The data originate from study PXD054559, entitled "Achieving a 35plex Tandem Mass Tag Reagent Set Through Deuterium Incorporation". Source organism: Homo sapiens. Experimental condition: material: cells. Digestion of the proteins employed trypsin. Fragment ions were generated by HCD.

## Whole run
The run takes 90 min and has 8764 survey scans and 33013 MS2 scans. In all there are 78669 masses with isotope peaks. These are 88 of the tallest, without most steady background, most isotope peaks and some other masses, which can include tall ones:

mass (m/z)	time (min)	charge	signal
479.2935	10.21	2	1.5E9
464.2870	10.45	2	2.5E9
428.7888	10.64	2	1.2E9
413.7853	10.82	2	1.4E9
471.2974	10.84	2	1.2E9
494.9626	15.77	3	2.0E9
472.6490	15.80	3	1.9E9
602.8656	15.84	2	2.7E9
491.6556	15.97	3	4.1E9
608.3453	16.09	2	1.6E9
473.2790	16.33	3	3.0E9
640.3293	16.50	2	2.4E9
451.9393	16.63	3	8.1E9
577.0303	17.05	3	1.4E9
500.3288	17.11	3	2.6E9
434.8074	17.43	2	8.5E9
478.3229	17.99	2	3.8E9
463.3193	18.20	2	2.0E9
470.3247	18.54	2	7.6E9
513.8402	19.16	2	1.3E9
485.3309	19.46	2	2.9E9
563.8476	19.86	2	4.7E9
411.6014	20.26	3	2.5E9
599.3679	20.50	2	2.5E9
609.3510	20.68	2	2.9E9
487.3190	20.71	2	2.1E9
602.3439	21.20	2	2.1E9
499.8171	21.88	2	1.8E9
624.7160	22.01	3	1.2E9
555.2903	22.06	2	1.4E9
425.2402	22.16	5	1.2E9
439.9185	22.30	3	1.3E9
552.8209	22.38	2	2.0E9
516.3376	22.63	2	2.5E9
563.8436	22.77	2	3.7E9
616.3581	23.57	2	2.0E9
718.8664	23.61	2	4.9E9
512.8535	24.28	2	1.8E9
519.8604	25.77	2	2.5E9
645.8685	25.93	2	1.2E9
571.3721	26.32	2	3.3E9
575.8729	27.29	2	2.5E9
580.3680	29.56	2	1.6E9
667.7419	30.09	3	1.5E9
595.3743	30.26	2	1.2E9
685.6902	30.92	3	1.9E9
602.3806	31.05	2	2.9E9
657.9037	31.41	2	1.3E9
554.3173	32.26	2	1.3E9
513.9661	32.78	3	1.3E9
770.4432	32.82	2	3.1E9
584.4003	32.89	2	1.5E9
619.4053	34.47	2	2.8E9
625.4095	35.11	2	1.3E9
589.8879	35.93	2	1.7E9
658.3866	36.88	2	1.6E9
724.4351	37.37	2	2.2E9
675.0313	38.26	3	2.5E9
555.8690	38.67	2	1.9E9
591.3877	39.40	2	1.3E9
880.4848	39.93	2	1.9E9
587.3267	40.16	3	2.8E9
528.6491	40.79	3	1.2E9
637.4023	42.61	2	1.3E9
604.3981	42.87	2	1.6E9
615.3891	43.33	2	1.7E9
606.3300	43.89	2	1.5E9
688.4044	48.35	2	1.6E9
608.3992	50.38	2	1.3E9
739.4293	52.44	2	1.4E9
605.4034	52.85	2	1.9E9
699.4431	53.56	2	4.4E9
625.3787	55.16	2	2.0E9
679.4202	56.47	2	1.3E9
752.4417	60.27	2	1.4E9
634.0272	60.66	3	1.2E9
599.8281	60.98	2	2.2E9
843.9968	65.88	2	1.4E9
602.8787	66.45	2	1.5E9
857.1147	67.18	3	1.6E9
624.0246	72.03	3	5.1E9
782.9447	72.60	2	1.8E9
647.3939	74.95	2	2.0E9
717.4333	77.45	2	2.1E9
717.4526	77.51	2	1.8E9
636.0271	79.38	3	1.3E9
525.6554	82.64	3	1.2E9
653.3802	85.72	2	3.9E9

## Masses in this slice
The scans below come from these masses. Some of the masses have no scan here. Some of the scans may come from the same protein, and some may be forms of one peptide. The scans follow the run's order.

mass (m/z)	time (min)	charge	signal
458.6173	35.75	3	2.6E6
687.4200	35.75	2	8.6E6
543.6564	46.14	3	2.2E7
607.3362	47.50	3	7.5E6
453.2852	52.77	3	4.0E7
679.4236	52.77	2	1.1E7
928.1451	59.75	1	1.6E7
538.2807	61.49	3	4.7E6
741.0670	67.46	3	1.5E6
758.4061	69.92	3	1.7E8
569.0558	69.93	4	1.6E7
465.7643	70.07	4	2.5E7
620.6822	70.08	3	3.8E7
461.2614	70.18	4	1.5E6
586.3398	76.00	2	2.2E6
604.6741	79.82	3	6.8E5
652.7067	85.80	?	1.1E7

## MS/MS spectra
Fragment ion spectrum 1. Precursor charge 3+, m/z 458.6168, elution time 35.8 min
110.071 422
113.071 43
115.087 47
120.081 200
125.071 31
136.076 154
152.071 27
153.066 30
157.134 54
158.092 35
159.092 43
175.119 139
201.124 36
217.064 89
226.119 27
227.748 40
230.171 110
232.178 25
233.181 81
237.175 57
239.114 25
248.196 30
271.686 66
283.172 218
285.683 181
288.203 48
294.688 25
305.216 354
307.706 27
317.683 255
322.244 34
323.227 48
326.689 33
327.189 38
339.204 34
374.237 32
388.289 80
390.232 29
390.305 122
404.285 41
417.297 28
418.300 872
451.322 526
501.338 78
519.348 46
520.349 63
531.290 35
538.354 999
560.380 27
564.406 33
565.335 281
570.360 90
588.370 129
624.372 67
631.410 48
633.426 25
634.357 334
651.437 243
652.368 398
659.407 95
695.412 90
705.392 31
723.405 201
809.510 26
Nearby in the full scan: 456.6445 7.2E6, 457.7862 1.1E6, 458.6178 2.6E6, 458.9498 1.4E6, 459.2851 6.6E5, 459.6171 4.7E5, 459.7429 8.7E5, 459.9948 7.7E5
Call: [+304.2071]-LM[+15.9949]SAISK[+304.2071] 0.99
From: Fatty acid synthase (FASN, P49327)
Assigned peaks:
y1: 451.322
y2: 538.354
y3: 651.437
y5: 809.510
b1: 418.300
b2: 565.335
b3: 652.368
b4: 723.405
y3-18: 633.426
b2-64: 501.338
b3-64: 588.370
b3-18: 634.357
b4-64: 659.407
b4-18: 705.392
a1: 390.305
a3: 624.372
a4: 695.412
internal IS: 201.124
cleaved tag: 305.216

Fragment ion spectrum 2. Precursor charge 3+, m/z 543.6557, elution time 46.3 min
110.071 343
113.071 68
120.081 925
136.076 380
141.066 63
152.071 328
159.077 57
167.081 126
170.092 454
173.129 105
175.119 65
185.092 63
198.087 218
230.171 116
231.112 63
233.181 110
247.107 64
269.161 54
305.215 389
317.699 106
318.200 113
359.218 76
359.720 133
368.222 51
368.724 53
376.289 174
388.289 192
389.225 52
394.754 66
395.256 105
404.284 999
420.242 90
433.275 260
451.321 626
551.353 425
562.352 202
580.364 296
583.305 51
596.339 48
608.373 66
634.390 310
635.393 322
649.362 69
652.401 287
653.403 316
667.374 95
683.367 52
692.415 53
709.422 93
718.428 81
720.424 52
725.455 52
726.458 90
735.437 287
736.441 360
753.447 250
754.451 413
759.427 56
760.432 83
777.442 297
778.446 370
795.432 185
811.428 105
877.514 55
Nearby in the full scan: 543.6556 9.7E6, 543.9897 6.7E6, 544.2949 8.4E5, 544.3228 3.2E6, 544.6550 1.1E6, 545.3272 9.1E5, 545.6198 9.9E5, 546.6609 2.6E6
Call: [+304.2071]-VFTTVGS[-18.0106]AEK[+304.2071] 0.85
From: Fatty acid synthase (FASN, P49327)
Assigned peaks:
y1: 451.321
y2: 580.364
y4: 720.424
y5: 777.442
y5^2: 389.225
b1: 404.284
b2: 551.353
b3: 652.401
b4: 753.447
y2-18: 562.352
y5-18: 759.427
b3-18: 634.390
b4-18: 735.437
a1: 376.289
a4: 725.455
internal S[-18.0106]A-28: 113.071
internal S[-18.0106]A: 141.066
internal GS[-18.0106]A: 198.087
imm. F: 120.081
cleaved tag: 305.215

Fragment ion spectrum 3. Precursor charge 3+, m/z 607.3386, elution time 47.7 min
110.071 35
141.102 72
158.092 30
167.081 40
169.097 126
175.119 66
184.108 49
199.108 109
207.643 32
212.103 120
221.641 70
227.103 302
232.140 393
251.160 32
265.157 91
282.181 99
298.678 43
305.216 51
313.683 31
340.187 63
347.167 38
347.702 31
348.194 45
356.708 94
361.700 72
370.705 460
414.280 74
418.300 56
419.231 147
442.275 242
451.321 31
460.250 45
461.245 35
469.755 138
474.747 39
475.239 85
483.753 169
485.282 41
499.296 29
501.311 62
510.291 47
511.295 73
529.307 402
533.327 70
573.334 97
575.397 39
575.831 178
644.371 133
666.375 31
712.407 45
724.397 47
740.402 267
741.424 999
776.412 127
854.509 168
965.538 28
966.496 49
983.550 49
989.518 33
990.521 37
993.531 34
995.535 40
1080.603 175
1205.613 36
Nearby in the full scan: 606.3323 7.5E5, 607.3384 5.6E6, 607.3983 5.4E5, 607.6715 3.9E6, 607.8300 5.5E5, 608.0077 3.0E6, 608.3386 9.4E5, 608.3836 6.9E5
Call: [+304.2071]-HSPNPEIPALLDGR 0.99
From: Fatty acid synthase (FASN, P49327)
Assigned peaks:
y1: 175.119
y2: 232.140
y3: 347.167
y4: 460.250
y5: 573.334
y6: 644.371
y7: 741.424
y8: 854.509
y9: 983.550
y10: 1080.603
b1: 442.275
b1^2: 221.641
b2: 529.307
b2^2: 265.157
b3^2: 313.683
b4: 740.402
b4^2: 370.705
b5^2: 419.231
b6: 966.496
b6^2: 483.753
y1-17: 158.092
y7-17: 724.397
y9-18: 965.538
b2-18: 511.295
b4-18^2: 361.700
b6-18^2: 474.747
b6-17^2: 475.239
a1: 414.280
a2: 501.311
a4: 712.407
internal PA-28: 141.102
internal PA: 169.097
internal PN-28: 184.108
internal PE-28: 199.108
internal PN: 212.103
internal PE: 227.103
internal IPA: 282.181
internal PEI: 340.187
internal PALLD: 510.291
imm. H: 110.071
cleaved tag: 305.216

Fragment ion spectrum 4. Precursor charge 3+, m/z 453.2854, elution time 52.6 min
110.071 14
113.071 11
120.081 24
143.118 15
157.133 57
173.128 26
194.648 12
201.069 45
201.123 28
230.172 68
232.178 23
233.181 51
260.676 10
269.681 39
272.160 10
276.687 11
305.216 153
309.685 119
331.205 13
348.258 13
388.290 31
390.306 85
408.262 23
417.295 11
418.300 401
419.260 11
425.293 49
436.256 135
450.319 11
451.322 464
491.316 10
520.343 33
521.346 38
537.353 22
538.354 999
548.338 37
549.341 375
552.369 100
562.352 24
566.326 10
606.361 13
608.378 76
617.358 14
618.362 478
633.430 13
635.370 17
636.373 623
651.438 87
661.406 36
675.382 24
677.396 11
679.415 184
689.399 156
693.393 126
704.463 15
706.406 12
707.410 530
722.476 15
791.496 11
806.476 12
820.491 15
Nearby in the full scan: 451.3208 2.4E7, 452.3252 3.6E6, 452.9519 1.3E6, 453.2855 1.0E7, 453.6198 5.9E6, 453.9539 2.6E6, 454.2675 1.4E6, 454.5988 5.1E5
Relative to scan 1, this peptide measures about 15.99 Da lighter. Shared peaks include that scan's b1, y1, y2 and y3. Moved by the same mass: scan 1's b2 to 549.341, b3 to 636.373, b4 to 707.410.
Call: [+304.2071]-LMSAISK[+304.2071] 0.99
From: Fatty acid synthase (FASN, P49327)
Assigned peaks:
y1: 451.322
y2: 538.354
y2^2: 269.681
y3: 651.438
y4: 722.476
b1: 418.300
b2: 549.341
b3: 636.373
b4: 707.410
b5: 820.491
y2-18: 520.343
y2-18^2: 260.676
y3-18: 633.430
y4-18: 704.463
y5-18: 791.496
b3-18: 618.362
b4-18: 689.399
a1: 390.306
a2: 521.346
a3: 608.378
a4: 679.415
internal IS-28: 173.128
internal IS: 201.123
internal SAI: 272.160
cleaved tag: 305.216

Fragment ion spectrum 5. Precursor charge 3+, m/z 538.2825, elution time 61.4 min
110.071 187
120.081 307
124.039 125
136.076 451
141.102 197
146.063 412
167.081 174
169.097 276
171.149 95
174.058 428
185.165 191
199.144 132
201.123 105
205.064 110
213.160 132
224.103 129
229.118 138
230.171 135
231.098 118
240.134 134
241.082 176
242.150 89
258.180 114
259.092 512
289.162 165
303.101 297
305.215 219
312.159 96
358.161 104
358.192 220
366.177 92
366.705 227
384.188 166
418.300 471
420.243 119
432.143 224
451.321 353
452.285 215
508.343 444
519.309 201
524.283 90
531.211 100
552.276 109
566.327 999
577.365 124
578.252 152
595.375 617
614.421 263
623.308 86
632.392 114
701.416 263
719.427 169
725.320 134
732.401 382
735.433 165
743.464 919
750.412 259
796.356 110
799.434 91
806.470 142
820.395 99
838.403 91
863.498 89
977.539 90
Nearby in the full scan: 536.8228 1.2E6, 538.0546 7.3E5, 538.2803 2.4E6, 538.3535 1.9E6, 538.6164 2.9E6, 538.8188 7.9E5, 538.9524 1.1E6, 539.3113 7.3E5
Call: [+42.0106]-MEEVVIAGM[+15.9949]SGK[+304.2071] 0.99
From: Fatty acid synthase (FASN, P49327)
Assigned peaks:
y1: 451.321
y2: 508.343
y3: 595.375
y5: 799.434
b1: 174.058
b2: 303.101
b3: 432.143
b4: 531.211
y3-18: 577.365
y5-64: 735.433
y6-64: 806.470
a1: 146.063
internal IAG: 242.150
internal EEV: 358.161
cleaved tag: 305.215

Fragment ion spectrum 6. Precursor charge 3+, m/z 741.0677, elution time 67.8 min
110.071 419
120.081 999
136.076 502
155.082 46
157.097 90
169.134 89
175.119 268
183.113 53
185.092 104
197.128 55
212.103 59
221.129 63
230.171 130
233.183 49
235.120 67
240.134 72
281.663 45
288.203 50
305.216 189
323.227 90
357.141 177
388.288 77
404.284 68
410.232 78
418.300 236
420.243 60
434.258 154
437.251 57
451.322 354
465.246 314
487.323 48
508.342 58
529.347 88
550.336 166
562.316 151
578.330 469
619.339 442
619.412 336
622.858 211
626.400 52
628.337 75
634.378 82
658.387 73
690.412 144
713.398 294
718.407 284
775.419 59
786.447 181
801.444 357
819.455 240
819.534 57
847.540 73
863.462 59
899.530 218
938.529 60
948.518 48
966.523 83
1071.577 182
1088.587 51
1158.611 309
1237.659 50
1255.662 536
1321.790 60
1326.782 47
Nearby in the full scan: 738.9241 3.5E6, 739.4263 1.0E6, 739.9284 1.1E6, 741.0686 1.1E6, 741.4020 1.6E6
Call: [+304.2071]-EQGVTFPSGDIQEQLIR 0.99
From: Fatty acid synthase (FASN, P49327)
Assigned peaks:
y1: 175.119
y2: 288.203
y4: 529.347
y5: 658.387
y6: 786.447
y7: 899.530
y9: 1071.577
y10: 1158.611
y11: 1255.662
y11^2: 628.337
b1: 434.258
b2: 562.316
b3: 619.339
b4: 718.407
b5: 819.455
b6: 966.523
y11-18: 1237.659
b5-18: 801.444
b6-18: 948.518
a4: 690.412
a6: 938.529
internal GV: 157.097
internal PS: 185.092
internal PSGD: 357.141
imm. F: 120.081
cleaved tag: 305.216

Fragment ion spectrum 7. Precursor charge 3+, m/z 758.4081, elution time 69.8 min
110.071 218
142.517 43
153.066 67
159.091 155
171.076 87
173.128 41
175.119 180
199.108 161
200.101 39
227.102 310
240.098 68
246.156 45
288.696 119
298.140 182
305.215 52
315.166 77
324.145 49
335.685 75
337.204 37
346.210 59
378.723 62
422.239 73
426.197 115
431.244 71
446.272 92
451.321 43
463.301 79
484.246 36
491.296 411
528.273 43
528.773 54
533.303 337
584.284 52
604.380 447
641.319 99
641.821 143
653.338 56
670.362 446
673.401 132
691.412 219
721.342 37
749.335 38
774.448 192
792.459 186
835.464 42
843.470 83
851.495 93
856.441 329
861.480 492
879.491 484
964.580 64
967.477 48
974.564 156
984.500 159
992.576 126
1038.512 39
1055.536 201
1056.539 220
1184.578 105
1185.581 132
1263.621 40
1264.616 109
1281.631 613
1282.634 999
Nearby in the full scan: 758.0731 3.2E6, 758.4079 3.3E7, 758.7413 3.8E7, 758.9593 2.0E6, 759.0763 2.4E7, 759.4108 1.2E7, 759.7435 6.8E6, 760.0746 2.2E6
Call: [+304.2071]-WLSTSIPEAQWHSSLAR 0.99
From: Fatty acid synthase (FASN, P49327)
Assigned peaks:
y1: 175.119
y2: 246.156
y4: 446.272
y5: 533.303
y6: 670.362
y6^2: 335.685
y7: 856.441
y8: 984.500
y9: 1055.536
y9^2: 528.273
y10: 1184.578
y11: 1281.631
y11^2: 641.319
b1: 491.296
b2: 604.380
b3: 691.412
b4: 792.459
b5: 879.491
b6: 992.576
y6-17: 653.338
y8-17: 967.477
y8-17^2: 484.246
y9-17: 1038.512
y10-17^2: 584.284
y11-18: 1263.621
y11-17: 1264.616
b3-18: 673.401
b4-18: 774.448
b5-18: 861.480
b6-18: 974.564
a1: 463.301
a5: 851.495
a6: 964.580
internal PE-28: 199.108
internal AQ: 200.101
internal PE: 227.102
internal PEA: 298.140
internal WH: 324.145
internal PEAQ: 426.197
internal PEAQWH: 749.335
imm. H: 110.071
imm. W: 159.091
cleaved tag: 305.215
y9^2+i: 528.773
y11^2+i: 641.821
y9+i: 1056.539
y10+i: 1185.581

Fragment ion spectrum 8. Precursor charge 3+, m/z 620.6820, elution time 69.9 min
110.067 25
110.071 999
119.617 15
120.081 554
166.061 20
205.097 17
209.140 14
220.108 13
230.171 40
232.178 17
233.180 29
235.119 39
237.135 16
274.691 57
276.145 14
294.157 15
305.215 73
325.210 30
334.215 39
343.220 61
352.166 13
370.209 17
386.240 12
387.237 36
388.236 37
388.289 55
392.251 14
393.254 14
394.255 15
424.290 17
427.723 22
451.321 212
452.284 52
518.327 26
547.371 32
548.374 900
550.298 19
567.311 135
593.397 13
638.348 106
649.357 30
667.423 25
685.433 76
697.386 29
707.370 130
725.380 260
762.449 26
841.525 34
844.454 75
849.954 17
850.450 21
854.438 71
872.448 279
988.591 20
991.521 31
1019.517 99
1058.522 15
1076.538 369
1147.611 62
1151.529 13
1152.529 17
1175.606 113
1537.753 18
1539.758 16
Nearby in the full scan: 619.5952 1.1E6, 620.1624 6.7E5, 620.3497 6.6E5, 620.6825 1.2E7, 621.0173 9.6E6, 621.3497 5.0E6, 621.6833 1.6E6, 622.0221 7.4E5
Call: [+304.2071]-FDASFFGVHPK[+304.2071] 0.99
From: Fatty acid synthase (FASN, P49327)
Assigned peaks:
y1: 451.321
y2: 548.374
y2^2: 274.691
y3: 685.433
y3^2: 343.220
y5: 841.525
y6: 988.591
b1: 452.284
b2: 567.311
b3: 638.348
b4: 725.380
b5: 872.448
b6: 1019.517
b7: 1076.538
b8: 1175.606
y3-18: 667.423
b4-18: 707.370
b5-18: 854.438
b7-18: 1058.522
a1: 424.290
a4: 697.386
a5: 844.454
a6: 991.521
a8: 1147.611
internal FG: 205.097
internal VH-28: 209.140
internal HP: 235.119
internal VH: 237.135
internal GVH: 294.157
internal FFG: 352.166
imm. H: 110.071
imm. F: 120.081
cleaved tag: 305.215

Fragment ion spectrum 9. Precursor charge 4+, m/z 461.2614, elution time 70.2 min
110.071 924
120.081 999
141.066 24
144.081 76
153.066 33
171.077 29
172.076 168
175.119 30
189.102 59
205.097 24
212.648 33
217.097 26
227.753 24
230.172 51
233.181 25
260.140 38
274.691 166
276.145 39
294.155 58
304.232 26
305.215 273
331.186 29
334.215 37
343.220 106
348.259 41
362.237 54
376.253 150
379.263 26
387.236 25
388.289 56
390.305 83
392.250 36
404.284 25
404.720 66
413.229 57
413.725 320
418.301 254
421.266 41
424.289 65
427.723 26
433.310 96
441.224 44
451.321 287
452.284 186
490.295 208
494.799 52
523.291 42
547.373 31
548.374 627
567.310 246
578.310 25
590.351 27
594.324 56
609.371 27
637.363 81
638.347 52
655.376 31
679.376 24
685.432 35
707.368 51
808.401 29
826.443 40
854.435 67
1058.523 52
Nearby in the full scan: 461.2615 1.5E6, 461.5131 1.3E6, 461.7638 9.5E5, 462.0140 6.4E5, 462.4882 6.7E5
Against scan 8, this peptide measures about 18.01 Da lighter. The peaks in common include that scan's b1, b2, b3, y1, y2, y2^2, y3 and y3^2. Shifted by that mass: that scan's b4 to 707.368, b5 to 854.435, b7 to 1058.523.
Call: [+304.2071]-FDAS[-18.0106]FFGVHPK[+304.2071] 0.90
From: Fatty acid synthase (FASN, P49327)
Assigned peaks:
y1: 451.321
y2: 548.374
y2^2: 274.691
y3: 685.432
y3^2: 343.220
y5^2: 421.266
y6^2: 494.799
b1: 452.284
b2: 567.310
b3: 638.347
b4: 707.368
b5: 854.435
b7: 1058.523
y1-18: 433.310
a1: 424.289
a4: 679.376
a5: 826.443
internal AS[-18.0106]: 141.066
internal S[-18.0106]F-28: 189.102
internal FG: 205.097
internal S[-18.0106]F: 217.097
internal GVH: 294.155
internal FGVH: 441.224
imm. H: 110.071
imm. F: 120.081
cleaved tag: 305.215

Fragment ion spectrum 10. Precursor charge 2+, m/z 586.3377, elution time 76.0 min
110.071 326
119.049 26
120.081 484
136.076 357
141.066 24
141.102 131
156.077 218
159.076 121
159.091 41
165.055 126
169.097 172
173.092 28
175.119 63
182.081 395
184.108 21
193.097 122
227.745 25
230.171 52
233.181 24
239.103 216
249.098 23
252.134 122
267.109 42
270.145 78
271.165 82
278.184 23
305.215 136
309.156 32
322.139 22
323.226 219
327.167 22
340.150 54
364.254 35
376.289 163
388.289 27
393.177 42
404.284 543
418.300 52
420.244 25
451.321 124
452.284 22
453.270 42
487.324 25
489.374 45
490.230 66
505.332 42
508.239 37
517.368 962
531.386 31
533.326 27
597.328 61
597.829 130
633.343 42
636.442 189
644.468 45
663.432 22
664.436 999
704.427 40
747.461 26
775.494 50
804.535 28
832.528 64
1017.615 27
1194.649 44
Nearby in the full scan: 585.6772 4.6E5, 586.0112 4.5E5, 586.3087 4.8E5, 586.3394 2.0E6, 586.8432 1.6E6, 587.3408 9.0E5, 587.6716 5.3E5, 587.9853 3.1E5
Call: [+304.2071]-VLFPATGY 0.99
From: Fatty acid synthase (FASN, P49327)
Assigned peaks:
y1: 182.081
y2: 239.103
y3: 340.150
y5: 508.239
b1: 404.284
b2: 517.368
b3: 664.436
b5: 832.528
y3-18: 322.139
y4-18: 393.177
y5-18: 490.230
a1: 376.289
a2: 489.374
a3: 636.442
a5: 804.535
internal TG-18: 141.066
internal PA-28: 141.102
internal TG: 159.076
internal PA: 169.097
internal AT: 173.092
internal PAT-18: 252.134
internal PAT: 270.145
internal PATG: 327.167
imm. F: 120.081
imm. Y: 136.076
cleaved tag: 305.215

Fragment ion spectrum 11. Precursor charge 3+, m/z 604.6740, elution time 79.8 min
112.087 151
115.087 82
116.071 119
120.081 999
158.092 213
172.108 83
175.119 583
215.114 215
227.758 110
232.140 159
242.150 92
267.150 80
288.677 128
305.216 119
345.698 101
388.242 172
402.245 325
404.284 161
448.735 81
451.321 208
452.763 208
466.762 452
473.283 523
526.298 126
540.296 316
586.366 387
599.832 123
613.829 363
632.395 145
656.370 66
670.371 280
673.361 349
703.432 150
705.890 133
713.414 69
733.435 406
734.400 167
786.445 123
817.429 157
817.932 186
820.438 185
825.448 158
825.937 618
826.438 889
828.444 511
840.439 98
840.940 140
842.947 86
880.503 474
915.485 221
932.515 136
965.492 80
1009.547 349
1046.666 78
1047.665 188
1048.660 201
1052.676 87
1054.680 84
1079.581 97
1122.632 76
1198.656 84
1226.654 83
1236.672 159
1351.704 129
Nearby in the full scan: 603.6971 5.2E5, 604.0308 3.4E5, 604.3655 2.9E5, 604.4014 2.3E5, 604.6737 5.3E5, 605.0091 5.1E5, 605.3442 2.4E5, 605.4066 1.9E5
Call: [+304.2071]-RDNLEFFLAGIGR 0.99
From: Fatty acid synthase (FASN, P49327)
Assigned peaks:
y1: 175.119
y2: 232.140
y4: 402.245
y5: 473.283
y6: 586.366
y7: 733.435
y8: 880.503
y9: 1009.547
y10: 1122.632
y11: 1236.672
y12: 1351.704
b2^2: 288.677
b3^2: 345.698
b5: 932.515
b5^2: 466.762
b6: 1079.581
b6^2: 540.296
b7: 1226.654
b7^2: 613.829
b8^2: 670.371
b9^2: 705.890
b10^2: 734.400
y1-17: 158.092
y2-17: 215.114
b3-17: 673.361
b4-17: 786.445
b5-17: 915.485
a7: 1198.656
internal LAG: 242.150
imm. R-17: 112.087
imm. F: 120.081
cleaved tag: 305.216

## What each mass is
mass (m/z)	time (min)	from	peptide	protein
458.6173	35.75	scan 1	[+304.2071]-LM[+15.9949]SAISK[+304.2071]	FASN
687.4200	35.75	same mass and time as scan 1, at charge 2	[+304.2071]-LM[+15.9949]SAISK[+304.2071]	FASN
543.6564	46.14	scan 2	[+304.2071]-VFTTVGS[-18.0106]AEK[+304.2071]	FASN
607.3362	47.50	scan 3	[+304.2071]-HSPNPEIPALLDGR	FASN
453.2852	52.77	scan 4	[+304.2071]-LMSAISK[+304.2071]	FASN
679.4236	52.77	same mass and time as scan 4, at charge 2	[+304.2071]-LMSAISK[+304.2071]	FASN
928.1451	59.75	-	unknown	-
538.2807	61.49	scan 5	[+42.0106]-MEEVVIAGM[+15.9949]SGK[+304.2071]	FASN
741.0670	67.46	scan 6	[+304.2071]-EQGVTFPSGDIQEQLIR	FASN
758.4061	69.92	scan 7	[+304.2071]-WLSTSIPEAQWHSSLAR	FASN
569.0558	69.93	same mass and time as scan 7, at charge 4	[+304.2071]-WLSTSIPEAQWHSSLAR	FASN
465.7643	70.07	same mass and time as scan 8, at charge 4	[+304.2071]-FDASFFGVHPK[+304.2071]	FASN
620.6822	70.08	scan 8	[+304.2071]-FDASFFGVHPK[+304.2071]	FASN
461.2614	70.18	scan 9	[+304.2071]-FDAS[-18.0106]FFGVHPK[+304.2071]	FASN
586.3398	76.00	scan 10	[+304.2071]-VLFPATGY	FASN
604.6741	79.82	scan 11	[+304.2071]-RDNLEFFLAGIGR	FASN
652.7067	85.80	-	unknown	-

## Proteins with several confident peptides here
- Scans 1, 2, 3, 4, 5, 6, 7, 8, 9, 10 and 11: 9 peptides of Fatty acid synthase (FASN, P49327). These scans cover residues 1-12, 60-70, 258-274, 360-373, 712-728, 790-802, 884-891, 1695-1704 and 1872-1878 of its 2511 residues.